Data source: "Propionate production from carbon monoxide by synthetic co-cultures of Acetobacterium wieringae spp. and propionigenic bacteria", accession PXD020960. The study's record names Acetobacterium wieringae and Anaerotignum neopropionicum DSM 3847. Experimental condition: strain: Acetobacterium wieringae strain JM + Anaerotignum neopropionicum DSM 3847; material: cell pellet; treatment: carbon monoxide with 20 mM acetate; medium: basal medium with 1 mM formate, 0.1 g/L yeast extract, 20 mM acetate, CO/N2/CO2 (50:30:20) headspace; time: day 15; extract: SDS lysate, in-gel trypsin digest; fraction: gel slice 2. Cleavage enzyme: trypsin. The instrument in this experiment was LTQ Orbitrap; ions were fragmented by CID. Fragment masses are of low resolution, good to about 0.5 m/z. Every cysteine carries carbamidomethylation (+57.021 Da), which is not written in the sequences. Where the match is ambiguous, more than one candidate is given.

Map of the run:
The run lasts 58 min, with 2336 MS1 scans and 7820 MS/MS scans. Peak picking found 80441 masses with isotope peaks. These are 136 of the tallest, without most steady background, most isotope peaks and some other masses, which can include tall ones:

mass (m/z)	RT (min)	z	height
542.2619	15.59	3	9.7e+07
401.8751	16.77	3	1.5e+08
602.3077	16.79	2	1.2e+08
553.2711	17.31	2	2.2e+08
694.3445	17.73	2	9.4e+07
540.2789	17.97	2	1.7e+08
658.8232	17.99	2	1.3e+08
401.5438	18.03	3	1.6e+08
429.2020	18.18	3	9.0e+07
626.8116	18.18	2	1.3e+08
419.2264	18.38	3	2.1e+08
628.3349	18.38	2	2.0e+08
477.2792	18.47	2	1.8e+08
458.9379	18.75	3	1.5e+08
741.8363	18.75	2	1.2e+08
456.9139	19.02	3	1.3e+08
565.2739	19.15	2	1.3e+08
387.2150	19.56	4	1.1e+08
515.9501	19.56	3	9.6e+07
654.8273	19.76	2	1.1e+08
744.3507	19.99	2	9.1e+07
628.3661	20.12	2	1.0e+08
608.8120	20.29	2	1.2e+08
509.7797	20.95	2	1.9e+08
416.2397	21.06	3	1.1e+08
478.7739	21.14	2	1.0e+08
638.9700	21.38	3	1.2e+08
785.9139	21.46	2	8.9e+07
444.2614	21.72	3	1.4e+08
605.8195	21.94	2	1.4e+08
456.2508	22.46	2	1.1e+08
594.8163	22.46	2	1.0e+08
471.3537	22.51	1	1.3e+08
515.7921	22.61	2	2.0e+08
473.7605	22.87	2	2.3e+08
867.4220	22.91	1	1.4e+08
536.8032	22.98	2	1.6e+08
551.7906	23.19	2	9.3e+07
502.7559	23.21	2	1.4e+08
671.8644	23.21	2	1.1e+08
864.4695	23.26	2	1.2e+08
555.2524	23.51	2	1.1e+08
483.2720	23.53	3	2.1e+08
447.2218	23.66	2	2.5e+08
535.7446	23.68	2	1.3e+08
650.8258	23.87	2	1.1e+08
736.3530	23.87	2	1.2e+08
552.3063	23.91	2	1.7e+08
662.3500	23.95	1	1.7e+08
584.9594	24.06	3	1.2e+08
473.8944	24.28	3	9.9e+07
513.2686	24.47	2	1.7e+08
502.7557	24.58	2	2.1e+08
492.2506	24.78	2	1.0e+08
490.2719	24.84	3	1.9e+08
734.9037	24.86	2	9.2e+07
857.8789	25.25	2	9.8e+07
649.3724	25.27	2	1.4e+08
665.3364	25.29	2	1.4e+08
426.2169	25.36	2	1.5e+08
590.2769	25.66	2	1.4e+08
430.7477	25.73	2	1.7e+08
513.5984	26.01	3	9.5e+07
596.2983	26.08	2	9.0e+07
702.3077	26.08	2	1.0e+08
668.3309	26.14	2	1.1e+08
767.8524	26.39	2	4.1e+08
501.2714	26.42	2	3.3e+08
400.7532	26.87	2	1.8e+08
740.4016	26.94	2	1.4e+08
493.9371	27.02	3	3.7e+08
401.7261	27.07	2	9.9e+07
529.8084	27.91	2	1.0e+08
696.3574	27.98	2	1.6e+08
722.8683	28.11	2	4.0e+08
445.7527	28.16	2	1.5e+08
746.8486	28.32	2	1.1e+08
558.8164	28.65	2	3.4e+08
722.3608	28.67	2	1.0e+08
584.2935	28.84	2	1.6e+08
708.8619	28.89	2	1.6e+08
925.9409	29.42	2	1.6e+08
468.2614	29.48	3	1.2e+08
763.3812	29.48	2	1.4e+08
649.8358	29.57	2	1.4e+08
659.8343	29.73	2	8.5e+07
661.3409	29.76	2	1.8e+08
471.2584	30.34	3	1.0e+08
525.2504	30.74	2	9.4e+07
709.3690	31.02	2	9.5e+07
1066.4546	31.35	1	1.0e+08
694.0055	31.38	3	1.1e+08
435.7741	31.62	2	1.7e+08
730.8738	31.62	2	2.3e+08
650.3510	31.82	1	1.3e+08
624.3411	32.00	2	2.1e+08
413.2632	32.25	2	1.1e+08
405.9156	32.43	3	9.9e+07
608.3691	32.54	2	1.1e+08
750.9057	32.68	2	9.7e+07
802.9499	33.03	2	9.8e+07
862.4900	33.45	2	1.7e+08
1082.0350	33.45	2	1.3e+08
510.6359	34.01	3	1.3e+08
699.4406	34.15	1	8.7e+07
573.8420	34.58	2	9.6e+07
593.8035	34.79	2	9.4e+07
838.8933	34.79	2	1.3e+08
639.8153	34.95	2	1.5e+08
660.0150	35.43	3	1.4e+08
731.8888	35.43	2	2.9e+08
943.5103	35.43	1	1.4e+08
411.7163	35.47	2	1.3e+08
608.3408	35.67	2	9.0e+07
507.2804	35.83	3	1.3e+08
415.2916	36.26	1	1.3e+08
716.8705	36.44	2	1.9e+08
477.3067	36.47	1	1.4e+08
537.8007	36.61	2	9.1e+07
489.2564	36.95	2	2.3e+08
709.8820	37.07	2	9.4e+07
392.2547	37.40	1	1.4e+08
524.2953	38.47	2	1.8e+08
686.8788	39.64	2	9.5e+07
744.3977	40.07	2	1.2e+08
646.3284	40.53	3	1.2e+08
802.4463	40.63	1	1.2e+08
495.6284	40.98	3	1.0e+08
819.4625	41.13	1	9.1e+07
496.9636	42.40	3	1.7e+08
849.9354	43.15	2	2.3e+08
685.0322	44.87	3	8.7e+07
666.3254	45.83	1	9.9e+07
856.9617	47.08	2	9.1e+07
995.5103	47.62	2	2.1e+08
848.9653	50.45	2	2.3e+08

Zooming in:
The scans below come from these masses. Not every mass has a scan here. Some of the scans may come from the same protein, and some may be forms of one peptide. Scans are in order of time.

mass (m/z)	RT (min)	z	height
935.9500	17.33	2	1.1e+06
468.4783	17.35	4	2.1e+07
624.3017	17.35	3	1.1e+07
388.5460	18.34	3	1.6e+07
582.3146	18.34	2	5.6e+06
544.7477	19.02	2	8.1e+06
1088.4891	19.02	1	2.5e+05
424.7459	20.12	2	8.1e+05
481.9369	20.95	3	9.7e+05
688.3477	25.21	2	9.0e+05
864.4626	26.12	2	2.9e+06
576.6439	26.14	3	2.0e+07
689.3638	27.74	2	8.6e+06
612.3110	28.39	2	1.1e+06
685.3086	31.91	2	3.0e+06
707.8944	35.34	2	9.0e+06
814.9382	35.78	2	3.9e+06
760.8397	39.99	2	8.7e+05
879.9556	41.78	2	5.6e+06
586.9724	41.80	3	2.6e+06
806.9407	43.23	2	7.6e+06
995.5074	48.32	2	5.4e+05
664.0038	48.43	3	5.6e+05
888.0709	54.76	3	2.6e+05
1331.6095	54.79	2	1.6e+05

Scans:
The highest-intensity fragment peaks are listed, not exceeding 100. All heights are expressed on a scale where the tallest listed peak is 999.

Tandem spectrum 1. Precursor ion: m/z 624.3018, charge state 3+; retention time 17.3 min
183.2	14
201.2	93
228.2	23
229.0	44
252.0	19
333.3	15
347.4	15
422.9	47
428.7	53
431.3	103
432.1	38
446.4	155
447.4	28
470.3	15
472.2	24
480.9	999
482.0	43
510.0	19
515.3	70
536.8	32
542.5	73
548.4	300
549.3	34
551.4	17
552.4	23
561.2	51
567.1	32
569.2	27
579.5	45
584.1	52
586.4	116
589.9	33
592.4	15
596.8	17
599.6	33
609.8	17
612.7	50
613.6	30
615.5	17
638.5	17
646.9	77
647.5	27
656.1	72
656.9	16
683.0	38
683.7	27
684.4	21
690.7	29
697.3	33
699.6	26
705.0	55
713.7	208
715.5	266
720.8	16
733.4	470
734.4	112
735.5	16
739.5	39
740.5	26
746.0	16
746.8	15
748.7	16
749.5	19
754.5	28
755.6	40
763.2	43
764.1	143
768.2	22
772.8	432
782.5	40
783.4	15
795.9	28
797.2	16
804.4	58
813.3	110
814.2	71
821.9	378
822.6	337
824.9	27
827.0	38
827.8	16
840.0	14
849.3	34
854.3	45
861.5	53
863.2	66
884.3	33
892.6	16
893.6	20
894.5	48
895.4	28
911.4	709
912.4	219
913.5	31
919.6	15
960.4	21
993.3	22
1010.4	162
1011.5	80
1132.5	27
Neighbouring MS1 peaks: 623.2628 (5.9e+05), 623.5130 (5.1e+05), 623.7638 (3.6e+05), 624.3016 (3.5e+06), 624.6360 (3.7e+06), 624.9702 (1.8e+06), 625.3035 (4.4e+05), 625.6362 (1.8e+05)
Assigned peaks: 480.9 -> y9^2, 911.4 -> b8, 733.4 -> y7, 772.8 -> y14^2, 821.9 -> y15^2, 548.4 -> y15^3, 715.5 -> y13^2, 912.4 -> b8 iso1, 713.7 -> b13^2, 1010.4 -> b9, 446.4 -> y4, 586.4 -> y16^3, 734.4 -> y7 iso1, 813.3 -> b15^2, 431.3 -> y8^2, 201.2 -> a2, 1011.5 -> b9 iso1, 861.5 -> y8, 739.5 -> b6, 447.4 -> y4 iso1, 1132.5 -> y11, 960.4 -> y9
Likeliest peptide: DIVNHCGDVKGDDVTVK - 99%
Protein: Ion-translocating oxidoreductase complex subunit C (rnfC_3, A0A1F2PDH2, Acetobacterium wieringae)

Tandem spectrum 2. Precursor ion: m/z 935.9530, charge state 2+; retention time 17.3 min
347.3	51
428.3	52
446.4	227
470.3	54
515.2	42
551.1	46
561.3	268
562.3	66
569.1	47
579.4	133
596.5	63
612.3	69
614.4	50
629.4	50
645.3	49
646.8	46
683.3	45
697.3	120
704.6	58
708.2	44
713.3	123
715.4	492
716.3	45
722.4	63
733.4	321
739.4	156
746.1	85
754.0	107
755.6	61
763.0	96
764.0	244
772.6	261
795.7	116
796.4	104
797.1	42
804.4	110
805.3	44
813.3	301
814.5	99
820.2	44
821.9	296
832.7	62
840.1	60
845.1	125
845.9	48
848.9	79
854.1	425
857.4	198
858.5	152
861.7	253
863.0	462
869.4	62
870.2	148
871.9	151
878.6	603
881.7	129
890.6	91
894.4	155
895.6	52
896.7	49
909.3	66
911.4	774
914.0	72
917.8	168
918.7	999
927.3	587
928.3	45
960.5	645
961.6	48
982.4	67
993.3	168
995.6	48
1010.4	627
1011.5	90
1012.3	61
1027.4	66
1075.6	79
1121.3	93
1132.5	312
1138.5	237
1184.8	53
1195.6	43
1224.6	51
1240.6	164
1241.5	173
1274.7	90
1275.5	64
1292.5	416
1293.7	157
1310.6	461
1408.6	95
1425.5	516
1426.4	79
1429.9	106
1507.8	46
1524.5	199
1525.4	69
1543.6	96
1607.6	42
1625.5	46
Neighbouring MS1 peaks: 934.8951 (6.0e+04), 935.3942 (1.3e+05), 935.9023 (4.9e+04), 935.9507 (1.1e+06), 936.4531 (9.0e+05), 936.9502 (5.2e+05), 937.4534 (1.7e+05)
Same neutral mass as scan 1, in a different charge state and at about the same time. The peaks in common include scan 1's y4, y7, y8, y9, y11, y13^2, y14^2 and y15^2.
Assigned peaks: 911.4 -> b8, 960.5 -> y9, 1010.4 -> b9, 878.6 -> y16^2, 927.3 -> precursor-H2O^2, 1425.5 -> b13, 715.4 -> y13^2, 863.0 -> b16^2, 1310.6 -> b12, 1292.5 -> y12, 733.4 -> y7, 1132.5 -> y11, 821.9 -> y15^2, 561.3 -> y5 or b5-H2O, 772.6 -> y14^2, 861.7 -> y8, 1138.5 -> b10, 446.4 -> y4, 1524.5 -> b14, 993.3 -> b9-NH3, 1293.7 -> y12 iso1, 739.4 -> b6, 894.4 -> b8-NH3, 579.4 -> b5, 713.3 -> b13^2, 1429.9 -> y13, 796.4 -> b7, 763.0 -> b14^2, 1543.6 -> y14, 1408.6 -> b13-NH3, 1121.3 -> b10-NH3, 1274.7 -> y12-H2O, 1011.5 -> b9 iso1, 1426.4 -> b13 iso1, 1075.6 -> y10, 1525.4 -> b14 iso1, 982.4 -> a9, 722.4 -> b6-NH3, 428.3 -> y4-H2O, 895.6 -> b8-NH3 iso1, 347.3 -> y3, 961.6 -> y9 iso1, 1195.6 -> b11, 1607.6 -> b15-H2O
Likeliest peptide: DIVNHCGDVKGDDVTVK - 99%
Protein: Ion-translocating oxidoreductase complex subunit C (rnfC_3, A0A1F2PDH2, Acetobacterium wieringae)

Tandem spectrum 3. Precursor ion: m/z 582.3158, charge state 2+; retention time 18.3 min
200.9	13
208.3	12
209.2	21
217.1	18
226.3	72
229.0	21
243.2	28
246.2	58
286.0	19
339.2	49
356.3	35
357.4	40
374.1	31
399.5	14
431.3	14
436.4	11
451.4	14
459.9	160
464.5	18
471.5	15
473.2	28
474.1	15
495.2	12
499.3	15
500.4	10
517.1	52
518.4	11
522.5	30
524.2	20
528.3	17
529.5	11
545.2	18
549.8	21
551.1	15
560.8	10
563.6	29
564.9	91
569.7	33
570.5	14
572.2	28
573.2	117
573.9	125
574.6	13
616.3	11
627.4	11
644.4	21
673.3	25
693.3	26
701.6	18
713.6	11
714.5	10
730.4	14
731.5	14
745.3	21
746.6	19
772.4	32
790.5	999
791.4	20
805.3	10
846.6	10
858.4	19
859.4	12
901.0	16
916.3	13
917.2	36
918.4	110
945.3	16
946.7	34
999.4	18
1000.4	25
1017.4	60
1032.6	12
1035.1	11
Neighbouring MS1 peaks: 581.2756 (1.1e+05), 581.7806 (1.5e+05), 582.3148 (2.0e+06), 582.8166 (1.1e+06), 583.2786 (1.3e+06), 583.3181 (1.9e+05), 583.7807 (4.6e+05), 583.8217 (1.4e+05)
Assigned peaks: 790.5 -> y7, 459.9 -> y8^2 or b8^2, 573.2 -> precursor-H2O^2, 918.4 -> y8 or b8, 1017.4 -> b9, 517.1 -> y9^2, 356.3 -> b3-H2O, 772.4 -> y7-H2O, 374.1 -> b3, 522.5 -> y4, 693.3 -> y6, 1000.4 -> b9-NH3, 229.0 -> b2-NH3, 791.4 -> y7 iso1
Likeliest peptide: MNKPGNYLVK - 99%
Protein: Ion-translocating oxidoreductase complex subunit C (rnfC_3, A0A1F2PDH2, Acetobacterium wieringae)

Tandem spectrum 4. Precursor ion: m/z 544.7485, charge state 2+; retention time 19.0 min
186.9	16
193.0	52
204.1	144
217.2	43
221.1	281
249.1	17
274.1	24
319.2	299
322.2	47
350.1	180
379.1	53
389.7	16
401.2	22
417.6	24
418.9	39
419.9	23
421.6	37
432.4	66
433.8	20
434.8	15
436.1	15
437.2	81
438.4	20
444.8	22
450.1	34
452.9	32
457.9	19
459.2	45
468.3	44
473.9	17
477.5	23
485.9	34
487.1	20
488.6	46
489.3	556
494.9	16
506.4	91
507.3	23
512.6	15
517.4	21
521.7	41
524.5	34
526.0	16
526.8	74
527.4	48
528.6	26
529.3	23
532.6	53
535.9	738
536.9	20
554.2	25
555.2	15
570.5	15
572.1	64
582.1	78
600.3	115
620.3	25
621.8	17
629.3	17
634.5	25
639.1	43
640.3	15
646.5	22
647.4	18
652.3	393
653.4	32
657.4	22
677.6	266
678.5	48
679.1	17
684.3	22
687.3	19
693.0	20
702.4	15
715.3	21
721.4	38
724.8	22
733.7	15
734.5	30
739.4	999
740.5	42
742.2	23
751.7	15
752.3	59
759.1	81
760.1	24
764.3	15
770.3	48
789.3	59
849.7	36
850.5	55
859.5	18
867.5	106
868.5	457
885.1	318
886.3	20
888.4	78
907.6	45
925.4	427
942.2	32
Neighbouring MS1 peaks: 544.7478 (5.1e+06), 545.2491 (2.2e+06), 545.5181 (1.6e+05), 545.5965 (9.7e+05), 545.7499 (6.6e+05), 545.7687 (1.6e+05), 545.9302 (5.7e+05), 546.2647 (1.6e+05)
Assigned peaks: 739.4 -> y7, 535.9 -> precursor-H2O^2, 489.3 -> y5, 868.5 -> y8, 925.4 -> y9, 652.3 -> y6, 319.2 -> y3, 221.1 -> b2, 350.1 -> b3, 204.1 -> y2, 600.3 -> b5, 867.5 -> b8-H2O, 437.2 -> b4, 582.1 -> b5-H2O, 432.4 -> y4, 752.3 -> b7-H2O, 850.5 -> y8-H2O, 193.0 -> a2, 770.3 -> b7, 322.2 -> a3, 740.5 -> y7 iso1, 721.4 -> y7-H2O, 653.4 -> y6 iso1, 657.4 -> b6
Likeliest peptide: YGESYGIDGK - 99%
Protein: Trigger factor (tig, A0A136WDY1, Anaerotignum neopropionicum)

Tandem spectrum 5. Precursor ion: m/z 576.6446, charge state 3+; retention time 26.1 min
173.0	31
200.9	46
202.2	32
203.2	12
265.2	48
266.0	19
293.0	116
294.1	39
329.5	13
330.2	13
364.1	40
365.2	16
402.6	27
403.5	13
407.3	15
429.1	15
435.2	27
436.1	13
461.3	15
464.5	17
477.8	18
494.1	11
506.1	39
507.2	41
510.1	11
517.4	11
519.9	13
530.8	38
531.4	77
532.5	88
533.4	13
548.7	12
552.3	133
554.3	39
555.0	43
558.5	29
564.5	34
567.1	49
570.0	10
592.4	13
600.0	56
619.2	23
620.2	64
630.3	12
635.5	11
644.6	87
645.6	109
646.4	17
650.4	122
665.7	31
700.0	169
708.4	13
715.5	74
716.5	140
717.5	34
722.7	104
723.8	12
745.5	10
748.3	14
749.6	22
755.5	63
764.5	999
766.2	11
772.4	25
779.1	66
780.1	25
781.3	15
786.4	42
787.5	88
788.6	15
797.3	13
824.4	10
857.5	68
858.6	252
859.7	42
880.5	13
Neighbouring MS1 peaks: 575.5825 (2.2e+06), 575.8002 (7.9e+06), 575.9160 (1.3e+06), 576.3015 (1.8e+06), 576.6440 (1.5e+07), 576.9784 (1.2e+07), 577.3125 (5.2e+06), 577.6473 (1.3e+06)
Assigned peaks: 764.5 -> y14^2, 700.0 -> y13^2, 650.4 -> y12^2, 600.0 -> y11^2
Likeliest peptide: TVEVTDRPAELGDVVK - 90%
Protein: Trigger factor (tig, A0A136WDY1, Anaerotignum neopropionicum)

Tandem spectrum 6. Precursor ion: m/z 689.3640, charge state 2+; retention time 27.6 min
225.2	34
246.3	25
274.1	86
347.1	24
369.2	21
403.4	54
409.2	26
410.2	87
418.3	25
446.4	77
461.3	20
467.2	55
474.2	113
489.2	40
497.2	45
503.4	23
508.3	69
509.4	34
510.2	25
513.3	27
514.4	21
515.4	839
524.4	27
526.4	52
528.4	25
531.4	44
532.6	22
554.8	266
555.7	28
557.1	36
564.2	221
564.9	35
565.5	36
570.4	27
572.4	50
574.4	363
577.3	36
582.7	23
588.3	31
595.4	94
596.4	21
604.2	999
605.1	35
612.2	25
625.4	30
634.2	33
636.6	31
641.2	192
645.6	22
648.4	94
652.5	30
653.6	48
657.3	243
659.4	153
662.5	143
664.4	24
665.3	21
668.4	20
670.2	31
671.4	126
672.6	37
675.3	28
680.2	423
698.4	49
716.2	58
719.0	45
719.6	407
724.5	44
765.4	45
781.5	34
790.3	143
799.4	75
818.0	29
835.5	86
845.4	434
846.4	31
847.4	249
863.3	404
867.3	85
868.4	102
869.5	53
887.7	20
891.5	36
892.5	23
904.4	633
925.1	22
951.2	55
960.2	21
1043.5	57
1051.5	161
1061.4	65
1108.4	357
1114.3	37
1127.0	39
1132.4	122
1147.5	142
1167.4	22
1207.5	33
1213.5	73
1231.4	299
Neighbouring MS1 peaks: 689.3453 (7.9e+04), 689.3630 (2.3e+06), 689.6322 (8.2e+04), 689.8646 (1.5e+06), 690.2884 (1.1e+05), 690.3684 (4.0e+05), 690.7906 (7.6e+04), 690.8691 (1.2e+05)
Assigned peaks: 604.2 -> y13^2, 515.4 -> y5, 904.4 -> y10, 845.4 -> b10-H2O, 680.2 -> precursor-H2O^2, 719.6 -> y7, 863.3 -> b10, 1108.4 -> y12, 1231.4 -> b14, 554.8 -> y12^2, 847.4 -> y9, 641.2 -> b8-H2O, 1051.5 -> y11, 659.4 -> b8, 662.5 -> y6, 790.3 -> y8, 1132.4 -> b13, 474.2 -> b5, 595.4 -> y13-H2O^2, 1213.5 -> b14-H2O, 1061.4 -> b12, 716.2 -> b9, 1043.5 -> b12-H2O, 698.4 -> b9-H2O, 497.2 -> y5-H2O, 1207.5 -> y13, 588.3 -> b7, 846.4 -> b10-H2O iso1, 513.3 -> b6-H2O, 418.3 -> y4, 246.3 -> y2
Likeliest peptide: GIVGM(ox)GGAGFPTAVK - 99%
Protein: Ion-translocating oxidoreductase complex subunit C (rnfC_3, A0A1F2PDH2, Acetobacterium wieringae)

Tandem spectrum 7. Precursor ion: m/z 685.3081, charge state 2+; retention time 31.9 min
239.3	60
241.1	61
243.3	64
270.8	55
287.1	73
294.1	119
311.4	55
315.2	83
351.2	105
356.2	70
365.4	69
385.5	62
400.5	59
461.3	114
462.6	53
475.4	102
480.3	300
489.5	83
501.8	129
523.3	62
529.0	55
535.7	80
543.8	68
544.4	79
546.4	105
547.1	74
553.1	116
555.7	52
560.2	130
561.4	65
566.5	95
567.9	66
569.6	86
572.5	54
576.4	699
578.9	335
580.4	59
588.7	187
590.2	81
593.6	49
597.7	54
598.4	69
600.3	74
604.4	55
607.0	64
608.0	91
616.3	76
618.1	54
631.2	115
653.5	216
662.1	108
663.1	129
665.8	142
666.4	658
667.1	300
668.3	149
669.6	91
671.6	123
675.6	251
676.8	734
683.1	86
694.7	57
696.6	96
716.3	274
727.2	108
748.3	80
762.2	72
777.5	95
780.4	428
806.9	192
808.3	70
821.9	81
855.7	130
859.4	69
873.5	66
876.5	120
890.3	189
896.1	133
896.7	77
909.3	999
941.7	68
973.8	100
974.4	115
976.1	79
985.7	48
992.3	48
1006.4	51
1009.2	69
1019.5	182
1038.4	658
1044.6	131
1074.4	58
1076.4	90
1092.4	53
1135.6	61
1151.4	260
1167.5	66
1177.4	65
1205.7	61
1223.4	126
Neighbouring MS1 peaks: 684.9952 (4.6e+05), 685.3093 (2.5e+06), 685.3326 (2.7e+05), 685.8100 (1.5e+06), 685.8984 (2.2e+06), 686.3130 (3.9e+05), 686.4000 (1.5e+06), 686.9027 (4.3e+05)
Assigned peaks: 909.3 -> y7, 676.8 -> precursor-H2O^2, 576.4 -> y9^2, 1038.4 -> y8, 666.4 -> y5, 780.4 -> y6, 480.3 -> y4, 1151.4 -> y9, 890.3 -> b7, 1019.5 -> b8, 1223.4 -> b10, 294.1 -> y2, 461.3 -> b4, 351.2 -> y3, 1076.4 -> b9, 590.2 -> b5, 762.2 -> y6-H2O
Likeliest peptide: FALEENWEGM(ox)K - 99%
Protein: Ion-translocating oxidoreductase complex subunit C (rnfC_3, A0A1F2PDH2, Acetobacterium wieringae)

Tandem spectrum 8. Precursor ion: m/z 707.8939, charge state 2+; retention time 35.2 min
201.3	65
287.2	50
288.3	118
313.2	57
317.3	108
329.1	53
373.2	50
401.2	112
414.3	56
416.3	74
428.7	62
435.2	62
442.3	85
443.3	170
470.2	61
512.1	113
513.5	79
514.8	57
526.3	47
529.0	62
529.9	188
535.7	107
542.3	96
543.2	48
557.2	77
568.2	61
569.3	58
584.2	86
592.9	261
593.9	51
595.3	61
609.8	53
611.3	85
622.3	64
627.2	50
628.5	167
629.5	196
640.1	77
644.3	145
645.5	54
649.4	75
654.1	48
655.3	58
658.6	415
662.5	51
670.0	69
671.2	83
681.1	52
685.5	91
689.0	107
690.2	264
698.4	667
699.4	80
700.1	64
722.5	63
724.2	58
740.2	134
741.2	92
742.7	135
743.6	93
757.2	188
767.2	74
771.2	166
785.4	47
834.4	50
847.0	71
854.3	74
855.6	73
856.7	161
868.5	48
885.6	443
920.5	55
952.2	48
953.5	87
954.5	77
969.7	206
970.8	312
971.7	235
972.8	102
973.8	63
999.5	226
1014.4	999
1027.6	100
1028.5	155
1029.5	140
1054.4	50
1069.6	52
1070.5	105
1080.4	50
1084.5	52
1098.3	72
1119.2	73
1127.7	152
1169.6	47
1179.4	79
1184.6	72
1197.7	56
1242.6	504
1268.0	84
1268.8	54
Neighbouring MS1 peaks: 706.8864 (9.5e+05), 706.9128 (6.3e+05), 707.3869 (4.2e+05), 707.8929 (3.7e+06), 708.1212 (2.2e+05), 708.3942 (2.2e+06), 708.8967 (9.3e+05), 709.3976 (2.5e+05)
Assigned peaks: 1014.4 -> y9, 1242.6 -> y11, 885.6 -> y8, 658.6 -> y6, 999.5 -> b9, 757.2 -> b7, 443.3 -> y8^2, 1127.7 -> y10, 644.3 -> b6, 740.2 -> b7-NH3, 288.3 -> b3, 512.1 -> b5-H2O, 401.2 -> b4, 317.3 -> y3, 1070.5 -> a10, 416.3 -> y4, 1197.7 -> b11, 645.5 -> b6 iso1, 373.2 -> a4, 627.2 -> b6-NH3
Likeliest peptide: TADIENIEIVVAK - 99%
Protein: Ion-translocating oxidoreductase complex subunit C (rnfC_3, A0A1F2PDH2, Acetobacterium wieringae)

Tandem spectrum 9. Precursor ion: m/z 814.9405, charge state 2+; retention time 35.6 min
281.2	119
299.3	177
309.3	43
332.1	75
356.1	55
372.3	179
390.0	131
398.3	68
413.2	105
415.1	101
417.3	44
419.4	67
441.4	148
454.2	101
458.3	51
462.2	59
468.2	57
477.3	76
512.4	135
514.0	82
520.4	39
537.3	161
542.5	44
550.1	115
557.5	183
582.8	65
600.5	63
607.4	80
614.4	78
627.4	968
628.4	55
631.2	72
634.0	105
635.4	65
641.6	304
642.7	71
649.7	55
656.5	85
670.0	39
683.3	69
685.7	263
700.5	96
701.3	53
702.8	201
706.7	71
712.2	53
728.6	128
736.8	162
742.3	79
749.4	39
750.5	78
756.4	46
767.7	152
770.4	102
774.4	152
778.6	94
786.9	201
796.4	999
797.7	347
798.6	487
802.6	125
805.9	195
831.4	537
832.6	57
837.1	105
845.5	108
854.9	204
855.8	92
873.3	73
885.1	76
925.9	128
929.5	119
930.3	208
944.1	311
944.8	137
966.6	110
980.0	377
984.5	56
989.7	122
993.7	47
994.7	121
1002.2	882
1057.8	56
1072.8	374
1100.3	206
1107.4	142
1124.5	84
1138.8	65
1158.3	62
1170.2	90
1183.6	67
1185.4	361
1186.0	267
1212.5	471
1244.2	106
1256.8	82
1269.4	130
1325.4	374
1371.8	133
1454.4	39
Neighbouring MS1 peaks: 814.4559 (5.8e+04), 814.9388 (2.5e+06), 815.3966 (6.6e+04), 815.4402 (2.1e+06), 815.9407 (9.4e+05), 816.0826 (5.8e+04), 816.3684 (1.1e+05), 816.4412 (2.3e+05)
Assigned peaks: 627.4 -> y5, 831.4 -> y7, 798.6 -> b8, 1212.5 -> b12, 1072.8 -> y9, 1185.4 -> y10, 805.9 -> precursor-H2O^2, 557.5 -> b6, 774.4 -> y6, 512.4 -> y4-H2O, 1371.8 -> y12, 770.4 -> a8 or y14-H2O^2, 1256.8 -> y11, 832.6 -> y7 iso1, 984.5 -> b10-H2O, 628.4 -> y5 iso1, 756.4 -> y6-H2O, 417.3 -> y3
Likeliest peptide: AVSDAIQLGM(ox)PLIER - 99%
Protein: Ion-translocating oxidoreductase complex subunit C (rnfC_3, A0A1F2PDH2, Acetobacterium wieringae)

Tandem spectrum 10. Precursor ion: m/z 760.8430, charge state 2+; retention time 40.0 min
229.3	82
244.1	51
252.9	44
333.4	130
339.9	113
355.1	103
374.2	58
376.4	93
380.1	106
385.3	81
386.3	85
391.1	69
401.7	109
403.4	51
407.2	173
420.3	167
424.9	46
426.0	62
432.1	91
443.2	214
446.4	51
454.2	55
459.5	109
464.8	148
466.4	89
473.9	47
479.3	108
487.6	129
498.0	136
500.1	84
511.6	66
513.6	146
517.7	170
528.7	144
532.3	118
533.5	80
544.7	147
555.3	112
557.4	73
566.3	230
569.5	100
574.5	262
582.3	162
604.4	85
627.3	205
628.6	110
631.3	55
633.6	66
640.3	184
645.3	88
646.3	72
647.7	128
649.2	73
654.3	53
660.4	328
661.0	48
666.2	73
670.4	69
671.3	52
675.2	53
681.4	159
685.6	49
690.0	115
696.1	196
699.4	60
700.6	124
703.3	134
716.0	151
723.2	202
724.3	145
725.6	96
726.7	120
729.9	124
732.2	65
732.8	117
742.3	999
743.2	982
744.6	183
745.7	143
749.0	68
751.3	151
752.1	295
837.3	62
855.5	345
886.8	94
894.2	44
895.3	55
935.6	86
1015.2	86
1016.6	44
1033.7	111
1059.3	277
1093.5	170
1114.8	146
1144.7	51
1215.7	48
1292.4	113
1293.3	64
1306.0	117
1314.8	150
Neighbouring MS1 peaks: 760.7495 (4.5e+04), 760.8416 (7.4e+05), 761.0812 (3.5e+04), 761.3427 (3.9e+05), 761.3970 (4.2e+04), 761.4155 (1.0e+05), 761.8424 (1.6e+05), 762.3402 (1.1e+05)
Assigned peaks: 855.5 -> y7, 752.1 -> precursor-H2O^2, 627.3 -> y5, 407.2 -> b3, 1114.8 -> y9, 229.3 -> y2, 385.3 -> y3, 666.2 -> b5, 894.2 -> b7
Likeliest peptide: CMDVCPMELRPL - 90%
Protein: Ion-translocating oxidoreductase complex subunit C (rnfC_3, A0A1F2PDH2, Acetobacterium wieringae)

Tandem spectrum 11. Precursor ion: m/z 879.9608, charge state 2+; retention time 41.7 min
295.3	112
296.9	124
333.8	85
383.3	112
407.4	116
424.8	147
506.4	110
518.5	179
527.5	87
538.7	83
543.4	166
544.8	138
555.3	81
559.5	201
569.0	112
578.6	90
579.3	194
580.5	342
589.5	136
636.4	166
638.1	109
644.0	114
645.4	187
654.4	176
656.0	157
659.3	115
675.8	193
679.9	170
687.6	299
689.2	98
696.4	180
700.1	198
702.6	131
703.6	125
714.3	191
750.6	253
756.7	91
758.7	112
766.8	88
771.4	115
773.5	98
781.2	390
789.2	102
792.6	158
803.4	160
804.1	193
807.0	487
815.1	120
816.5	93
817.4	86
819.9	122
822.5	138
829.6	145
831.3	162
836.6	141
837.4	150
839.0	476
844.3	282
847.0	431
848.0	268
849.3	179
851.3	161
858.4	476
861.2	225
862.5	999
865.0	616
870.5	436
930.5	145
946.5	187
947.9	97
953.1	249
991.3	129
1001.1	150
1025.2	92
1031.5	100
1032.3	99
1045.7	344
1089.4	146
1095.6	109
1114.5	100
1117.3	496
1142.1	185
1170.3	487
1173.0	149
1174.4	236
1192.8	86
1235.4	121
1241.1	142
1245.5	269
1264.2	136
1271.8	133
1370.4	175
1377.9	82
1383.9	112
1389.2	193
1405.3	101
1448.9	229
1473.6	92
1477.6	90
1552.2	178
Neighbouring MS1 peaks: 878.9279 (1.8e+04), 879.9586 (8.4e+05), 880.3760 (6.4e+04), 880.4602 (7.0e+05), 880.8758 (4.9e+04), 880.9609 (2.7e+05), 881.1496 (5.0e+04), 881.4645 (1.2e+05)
Assigned peaks: 1170.3 -> b11, 870.5 -> precursor-H2O^2, 781.2 -> y14^2, 1045.7 -> y9, 1245.5 -> y11, 1174.4 -> y10, 714.3 -> b7, 696.4 -> b7-H2O, 1370.4 -> b13, 930.5 -> y8, 1473.6 -> y13
Likeliest peptide: VVSEVAEDEVLAELEK - 98%
Protein: Trigger factor (tig, A0A136WDY1, Anaerotignum neopropionicum)

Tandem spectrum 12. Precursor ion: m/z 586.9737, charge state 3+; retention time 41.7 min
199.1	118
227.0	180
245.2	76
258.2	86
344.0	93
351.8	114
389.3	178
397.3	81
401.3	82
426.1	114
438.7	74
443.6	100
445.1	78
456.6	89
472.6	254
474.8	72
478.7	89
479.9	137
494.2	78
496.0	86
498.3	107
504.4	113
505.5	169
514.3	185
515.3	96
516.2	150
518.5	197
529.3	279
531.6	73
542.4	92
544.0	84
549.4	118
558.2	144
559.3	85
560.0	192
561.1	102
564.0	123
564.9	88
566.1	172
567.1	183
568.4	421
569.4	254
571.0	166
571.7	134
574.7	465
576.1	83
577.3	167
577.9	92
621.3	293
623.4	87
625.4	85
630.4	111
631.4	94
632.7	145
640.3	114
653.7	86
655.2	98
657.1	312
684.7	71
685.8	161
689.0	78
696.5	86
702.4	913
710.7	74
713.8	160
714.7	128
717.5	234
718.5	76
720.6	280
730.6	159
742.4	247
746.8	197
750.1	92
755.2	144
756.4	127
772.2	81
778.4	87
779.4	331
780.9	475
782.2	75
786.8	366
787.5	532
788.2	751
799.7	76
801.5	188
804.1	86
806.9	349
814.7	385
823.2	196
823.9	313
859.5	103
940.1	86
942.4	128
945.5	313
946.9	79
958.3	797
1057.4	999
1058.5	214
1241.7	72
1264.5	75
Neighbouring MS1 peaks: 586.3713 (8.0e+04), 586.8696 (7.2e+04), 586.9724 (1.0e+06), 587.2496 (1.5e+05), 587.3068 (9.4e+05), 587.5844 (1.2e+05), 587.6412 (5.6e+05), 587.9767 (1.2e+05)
Assigned peaks: 1057.4 -> b10, 702.4 -> y6, 958.3 -> b9, 780.9 -> y14^2, 806.9 -> b15^2, 621.3 -> b12^2, 529.3 -> b10^2, 742.4 -> b14^2, 1058.5 -> b10 iso1, 801.5 -> y7, 514.3 -> b5, 389.3 -> y3, 685.8 -> b13^2, 479.9 -> b9^2, 199.1 -> b2, 351.8 -> y6^2, 623.4 -> y11^2, 401.3 -> y7^2, 1241.7 -> b12
Likeliest peptide: VVSEVAEDEVLAELEK - 90%
Protein: Trigger factor (tig, A0A136WDY1, Anaerotignum neopropionicum)

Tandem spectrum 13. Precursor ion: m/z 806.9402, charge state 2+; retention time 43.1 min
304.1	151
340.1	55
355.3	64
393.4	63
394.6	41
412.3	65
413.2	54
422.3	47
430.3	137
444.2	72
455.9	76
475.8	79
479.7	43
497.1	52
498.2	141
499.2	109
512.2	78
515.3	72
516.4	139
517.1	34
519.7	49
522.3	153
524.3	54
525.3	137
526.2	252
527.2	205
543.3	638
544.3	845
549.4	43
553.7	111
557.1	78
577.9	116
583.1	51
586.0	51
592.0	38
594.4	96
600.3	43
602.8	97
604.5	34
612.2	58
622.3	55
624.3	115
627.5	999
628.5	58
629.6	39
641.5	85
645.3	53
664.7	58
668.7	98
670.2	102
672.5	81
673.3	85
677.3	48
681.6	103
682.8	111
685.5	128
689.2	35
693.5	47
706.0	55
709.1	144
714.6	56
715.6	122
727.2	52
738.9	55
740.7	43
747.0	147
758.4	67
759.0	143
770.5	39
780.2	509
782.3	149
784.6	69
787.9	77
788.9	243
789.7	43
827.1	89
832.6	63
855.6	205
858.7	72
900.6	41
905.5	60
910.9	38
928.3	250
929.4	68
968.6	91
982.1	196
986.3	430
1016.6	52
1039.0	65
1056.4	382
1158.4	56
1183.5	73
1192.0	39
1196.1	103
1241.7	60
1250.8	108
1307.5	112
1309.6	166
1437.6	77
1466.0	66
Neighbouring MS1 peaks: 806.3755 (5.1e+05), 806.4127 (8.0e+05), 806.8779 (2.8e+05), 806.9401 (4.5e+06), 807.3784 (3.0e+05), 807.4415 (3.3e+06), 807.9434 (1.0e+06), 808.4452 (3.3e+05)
Against scan 9, the neutral mass is about 16.00 Da lighter. Shared peaks include that scan's b6 and y5. Moved by the same mass: that scan's y6 to 758.4, y9 to 1056.4.
Assigned peaks: 627.5 -> y5, 780.2 -> b8-H2O, 986.3 -> b10, 1056.4 -> y9, 928.3 -> y8, 855.6 -> b9, 1309.6 -> b13, 304.1 -> y2, 685.5 -> b7, 557.1 -> b6, 512.2 -> y4-H2O, 444.2 -> b5, 929.4 -> y8 iso1, 758.4 -> y6, 628.5 -> y5 iso1
Likeliest peptide: AVSDAIQLGMPLIER - 90%
Protein: Ion-translocating oxidoreductase complex subunit C (rnfC_3, A0A1F2PDH2, Acetobacterium wieringae)

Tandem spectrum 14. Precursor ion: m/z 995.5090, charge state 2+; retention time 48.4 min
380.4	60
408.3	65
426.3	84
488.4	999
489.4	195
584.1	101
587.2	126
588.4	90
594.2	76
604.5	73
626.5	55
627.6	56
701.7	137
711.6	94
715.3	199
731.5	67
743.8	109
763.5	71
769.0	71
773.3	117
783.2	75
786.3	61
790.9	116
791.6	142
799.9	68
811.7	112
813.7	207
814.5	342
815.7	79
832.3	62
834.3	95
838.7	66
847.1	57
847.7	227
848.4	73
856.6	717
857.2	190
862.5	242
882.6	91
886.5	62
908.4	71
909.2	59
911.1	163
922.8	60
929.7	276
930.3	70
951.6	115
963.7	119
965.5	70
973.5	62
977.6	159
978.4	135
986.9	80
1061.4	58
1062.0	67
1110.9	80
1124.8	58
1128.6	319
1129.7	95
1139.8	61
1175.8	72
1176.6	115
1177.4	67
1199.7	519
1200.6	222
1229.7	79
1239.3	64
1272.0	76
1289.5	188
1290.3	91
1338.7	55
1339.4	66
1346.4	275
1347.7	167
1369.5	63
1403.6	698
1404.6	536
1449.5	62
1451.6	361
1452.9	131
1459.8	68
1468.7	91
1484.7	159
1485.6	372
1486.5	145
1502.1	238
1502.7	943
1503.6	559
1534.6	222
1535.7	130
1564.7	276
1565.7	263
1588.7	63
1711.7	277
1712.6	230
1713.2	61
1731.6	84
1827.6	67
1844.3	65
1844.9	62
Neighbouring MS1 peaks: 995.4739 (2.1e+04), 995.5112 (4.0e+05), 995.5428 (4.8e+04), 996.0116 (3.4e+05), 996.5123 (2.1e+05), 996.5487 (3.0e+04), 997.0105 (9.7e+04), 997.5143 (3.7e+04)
Assigned peaks: 488.4 -> y4, 1502.7 -> b15, 1403.6 -> y13 or b14, 1503.6 -> b15 iso1, 1199.7 -> y11, 1485.6 -> b15-NH3, 814.5 -> y7, 1128.6 -> y10, 929.7 -> y8, 862.5 -> b9, 1534.6 -> y14, 1200.6 -> y11 iso1, 489.4 -> y4 iso1, 1289.5 -> b13, 1484.7 -> b15-H2O, 1486.5 -> b15-NH3 iso1, 1535.7 -> y14 iso1, 587.2 -> b6 or y5, 773.3 -> b8-H2O, 1176.6 -> b12, 1129.7 -> y10 iso1, 1290.3 -> b13 iso1, 815.7 -> y7 iso1, 763.5 -> a8, 973.5 -> b10-NH3, 1061.4 -> b11, 626.5 -> b7-H2O
Likeliest peptide: IGGPMMGFAQADLNVPMLK - 99%
Protein: Ion-translocating oxidoreductase complex subunit C (rnfC_3, A0A1F2PDH2, Acetobacterium wieringae)

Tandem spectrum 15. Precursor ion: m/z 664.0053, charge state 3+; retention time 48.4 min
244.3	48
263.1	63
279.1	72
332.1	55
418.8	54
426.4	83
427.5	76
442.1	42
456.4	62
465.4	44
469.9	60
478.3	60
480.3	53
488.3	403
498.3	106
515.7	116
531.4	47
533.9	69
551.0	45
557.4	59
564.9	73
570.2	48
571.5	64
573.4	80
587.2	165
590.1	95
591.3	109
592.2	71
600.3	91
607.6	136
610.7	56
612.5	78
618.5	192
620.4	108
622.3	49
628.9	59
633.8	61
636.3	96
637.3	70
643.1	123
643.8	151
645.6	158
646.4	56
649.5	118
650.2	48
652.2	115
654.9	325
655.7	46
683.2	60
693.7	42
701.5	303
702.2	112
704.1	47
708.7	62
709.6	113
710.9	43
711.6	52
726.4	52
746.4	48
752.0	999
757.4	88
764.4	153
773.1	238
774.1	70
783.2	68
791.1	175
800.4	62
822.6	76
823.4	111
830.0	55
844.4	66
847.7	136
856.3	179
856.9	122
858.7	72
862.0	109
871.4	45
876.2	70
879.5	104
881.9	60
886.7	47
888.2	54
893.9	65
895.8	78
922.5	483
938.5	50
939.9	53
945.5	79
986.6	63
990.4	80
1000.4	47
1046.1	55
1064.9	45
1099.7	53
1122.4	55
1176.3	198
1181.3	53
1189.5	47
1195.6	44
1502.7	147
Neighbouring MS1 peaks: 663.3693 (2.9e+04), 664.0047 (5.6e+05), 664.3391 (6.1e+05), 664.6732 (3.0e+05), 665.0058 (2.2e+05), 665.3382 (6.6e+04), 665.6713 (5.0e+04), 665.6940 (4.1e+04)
The same neutral mass as scan 14, in a different charge state and at about the same time. The peaks in common include scan 14's b12, b15 and y4.
Assigned peaks: 752.0 -> b15^2, 922.5 -> b18^2, 488.3 -> y4, 701.5 -> y6, 773.1 -> b8-H2O, 1176.3 -> b12, 791.1 -> b8, 587.2 -> y5 or b6, 645.6 -> b13^2, 1502.7 -> b15, 856.9 -> b17-H2O^2, 702.2 -> b14^2 or y13^2, 591.3 -> y11-H2O^2, 636.3 -> b13-H2O^2, 600.3 -> y11^2, 990.4 -> b10, 564.9 -> y10^2, 774.1 -> b8-H2O iso1, 800.4 -> b16^2, 683.2 -> y6-H2O, 881.9 -> y16^2, 1000.4 -> y9
Likeliest peptide: IGGPMMGFAQADLNVPMLK - 99%
Protein: Ion-translocating oxidoreductase complex subunit C (rnfC_3, A0A1F2PDH2, Acetobacterium wieringae)

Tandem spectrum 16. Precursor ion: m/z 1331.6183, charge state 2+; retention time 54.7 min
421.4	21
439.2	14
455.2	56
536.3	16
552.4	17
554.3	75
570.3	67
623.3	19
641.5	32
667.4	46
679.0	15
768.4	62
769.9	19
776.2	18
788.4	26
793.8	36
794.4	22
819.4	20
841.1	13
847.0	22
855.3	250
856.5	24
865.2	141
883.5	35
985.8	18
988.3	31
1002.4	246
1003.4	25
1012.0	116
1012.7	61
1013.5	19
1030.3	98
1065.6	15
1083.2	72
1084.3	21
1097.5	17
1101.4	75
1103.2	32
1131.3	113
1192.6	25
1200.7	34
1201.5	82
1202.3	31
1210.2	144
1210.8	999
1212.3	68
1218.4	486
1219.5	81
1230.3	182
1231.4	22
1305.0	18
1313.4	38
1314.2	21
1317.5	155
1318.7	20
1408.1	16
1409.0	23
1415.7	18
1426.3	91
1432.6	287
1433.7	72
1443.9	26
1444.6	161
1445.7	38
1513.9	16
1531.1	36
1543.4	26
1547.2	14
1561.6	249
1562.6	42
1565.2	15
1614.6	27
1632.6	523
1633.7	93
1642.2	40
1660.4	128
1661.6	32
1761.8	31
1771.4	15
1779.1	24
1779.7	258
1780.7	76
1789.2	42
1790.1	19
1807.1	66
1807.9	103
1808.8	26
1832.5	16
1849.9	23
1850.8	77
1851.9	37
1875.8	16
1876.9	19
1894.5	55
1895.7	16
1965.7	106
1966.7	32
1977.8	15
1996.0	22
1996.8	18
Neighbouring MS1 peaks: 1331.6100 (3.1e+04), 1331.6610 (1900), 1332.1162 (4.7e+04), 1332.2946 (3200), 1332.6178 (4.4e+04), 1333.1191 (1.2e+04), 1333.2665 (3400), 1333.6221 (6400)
Assigned peaks: 1210.8 -> y21^2, 1632.6 -> y14, 1218.4 -> y10, 1432.6 -> y12, 1779.7 -> y15, 855.3 -> y7, 1561.6 -> y13, 1002.4 -> y8, 1230.3 -> b11, 1444.6 -> b13, 1317.5 -> y11, 865.2 -> b8-H2O, 1660.4 -> b15, 1131.3 -> y9, 1965.7 -> y17, 1807.9 -> b16, 1030.3 -> b9, 1633.7 -> y14 iso1, 1426.3 -> b13-H2O, 1201.5 -> y10-NH3 or y21-H2O^2, 1219.5 -> y10 iso1, 1850.8 -> y16, 1780.7 -> y15 iso1, 1101.4 -> b10, 1433.7 -> y12 iso1, 1212.3 -> b11-H2O, 768.4 -> y6, 1894.5 -> b17, 667.4 -> y5, 1562.6 -> y13 iso1, 1445.7 -> b13 iso1, 1851.9 -> y16 iso1, 883.5 -> b8, 1966.7 -> y17 iso1, 1761.8 -> y15-H2O, 1614.6 -> y14-H2O, 1808.8 -> b16 iso1, 1003.4 -> y8 iso1, 856.5 -> y7 iso1, 1231.4 -> b11 iso1, 794.4 -> b7-H2O, 1318.7 -> y11 iso1
Likeliest peptide: ELPELDDAFAEDVSEFSTLDEYK - 90%
Protein: Trigger factor (tig, A0A136WDY1, Anaerotignum neopropionicum)

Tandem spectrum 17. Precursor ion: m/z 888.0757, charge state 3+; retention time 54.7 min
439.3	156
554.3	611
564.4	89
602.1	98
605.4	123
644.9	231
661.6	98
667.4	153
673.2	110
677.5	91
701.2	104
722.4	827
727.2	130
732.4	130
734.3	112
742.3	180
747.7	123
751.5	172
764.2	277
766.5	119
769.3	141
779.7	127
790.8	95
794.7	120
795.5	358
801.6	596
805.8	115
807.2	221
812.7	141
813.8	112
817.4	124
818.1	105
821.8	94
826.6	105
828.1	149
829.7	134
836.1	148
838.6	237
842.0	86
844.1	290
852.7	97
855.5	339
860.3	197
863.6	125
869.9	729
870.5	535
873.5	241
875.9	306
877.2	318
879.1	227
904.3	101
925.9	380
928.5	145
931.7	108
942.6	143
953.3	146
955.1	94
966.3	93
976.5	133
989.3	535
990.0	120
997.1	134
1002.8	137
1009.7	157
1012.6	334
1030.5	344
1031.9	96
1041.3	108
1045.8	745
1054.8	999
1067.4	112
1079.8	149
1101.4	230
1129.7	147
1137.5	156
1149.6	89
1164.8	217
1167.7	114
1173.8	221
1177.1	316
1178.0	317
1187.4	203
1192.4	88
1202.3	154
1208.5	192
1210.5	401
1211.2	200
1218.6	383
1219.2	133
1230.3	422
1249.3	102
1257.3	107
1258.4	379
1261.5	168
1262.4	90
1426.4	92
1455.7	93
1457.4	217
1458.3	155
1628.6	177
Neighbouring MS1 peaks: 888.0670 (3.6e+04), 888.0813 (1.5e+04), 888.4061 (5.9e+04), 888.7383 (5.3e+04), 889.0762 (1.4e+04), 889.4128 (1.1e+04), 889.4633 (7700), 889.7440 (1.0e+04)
The same neutral mass as scan 16, at another charge and at about the same time. Shared peaks include that scan's b9, y5, y7, y10 and y21^2.
Assigned peaks: 1054.8 -> b19^2, 554.3 -> y4, 1210.5 -> y21^2, 1218.6 -> y10, 925.9 -> y16^2, 1258.4 -> b22^2, 1030.5 -> b9, 855.5 -> y7, 1177.1 -> b21^2, 439.3 -> y3, 667.4 -> y5, 766.5 -> b14^2, 673.2 -> b12^2, 1041.3 -> y18^2, 564.4 -> b5-H2O
Likeliest peptide: ELPELDDAFAEDVSEFSTLDEYK - 99%
Protein: Trigger factor (tig, A0A136WDY1, Anaerotignum neopropionicum)

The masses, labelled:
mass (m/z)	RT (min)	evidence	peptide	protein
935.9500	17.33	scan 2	DIVNHCGDVKGDDVTVK	Ion-translocating oxidoreductase complex subunit C (A0A1F2PDH2)
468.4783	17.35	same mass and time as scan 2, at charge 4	DIVNHCGDVKGDDVTVK	Ion-translocating oxidoreductase complex subunit C (A0A1F2PDH2)
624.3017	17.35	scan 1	DIVNHCGDVKGDDVTVK	Ion-translocating oxidoreductase complex subunit C (A0A1F2PDH2)
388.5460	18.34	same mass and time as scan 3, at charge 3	MNKPGNYLVK	Ion-translocating oxidoreductase complex subunit C (A0A1F2PDH2)
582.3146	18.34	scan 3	MNKPGNYLVK	Ion-translocating oxidoreductase complex subunit C (A0A1F2PDH2)
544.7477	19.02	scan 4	YGESYGIDGK	tig
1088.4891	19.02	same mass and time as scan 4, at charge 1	YGESYGIDGK	tig
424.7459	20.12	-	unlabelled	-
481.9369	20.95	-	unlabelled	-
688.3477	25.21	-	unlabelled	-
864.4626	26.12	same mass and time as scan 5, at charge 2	TVEVTDRPAELGDVVK	tig
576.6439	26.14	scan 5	TVEVTDRPAELGDVVK	tig
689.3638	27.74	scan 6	GIVGM(ox)GGAGFPTAVK	Ion-translocating oxidoreductase complex subunit C (A0A1F2PDH2)
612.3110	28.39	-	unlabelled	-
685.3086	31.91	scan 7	FALEENWEGM(ox)K	Ion-translocating oxidoreductase complex subunit C (A0A1F2PDH2)
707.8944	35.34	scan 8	TADIENIEIVVAK	Ion-translocating oxidoreductase complex subunit C (A0A1F2PDH2)
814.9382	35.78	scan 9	AVSDAIQLGM(ox)PLIER	Ion-translocating oxidoreductase complex subunit C (A0A1F2PDH2)
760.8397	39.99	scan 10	CMDVCPMELRPL	Ion-translocating oxidoreductase complex subunit C (A0A1F2PDH2)
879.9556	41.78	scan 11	VVSEVAEDEVLAELEK	tig
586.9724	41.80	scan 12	VVSEVAEDEVLAELEK	tig
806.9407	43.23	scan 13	AVSDAIQLGMPLIER	Ion-translocating oxidoreductase complex subunit C (A0A1F2PDH2)
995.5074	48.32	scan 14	IGGPMMGFAQADLNVPMLK	Ion-translocating oxidoreductase complex subunit C (A0A1F2PDH2)
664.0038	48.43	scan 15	IGGPMMGFAQADLNVPMLK	Ion-translocating oxidoreductase complex subunit C (A0A1F2PDH2)
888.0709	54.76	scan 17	ELPELDDAFAEDVSEFSTLDEYK	tig
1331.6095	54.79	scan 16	ELPELDDAFAEDVSEFSTLDEYK	tig

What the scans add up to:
- Scans 1, 2, 3, 6, 7, 8, 9, 10, 13, 14 and 15: 8 peptides of Ion-translocating oxidoreductase complex subunit C (rnfC_3, A0A1F2PDH2, Acetobacterium wieringae). These scans cover residues 355-369, 439-451, 492-506, 515-524, 531-566, 590-601 and 606-616 of its 654 residues.
- Scans 4, 5, 11, 12, 16 and 17: 4 peptides of Trigger factor (tig, A0A136WDY1, Anaerotignum neopropionicum). These scans cover residues 129-144, 152-167, 246-268 and 385-394 of its 433 residues.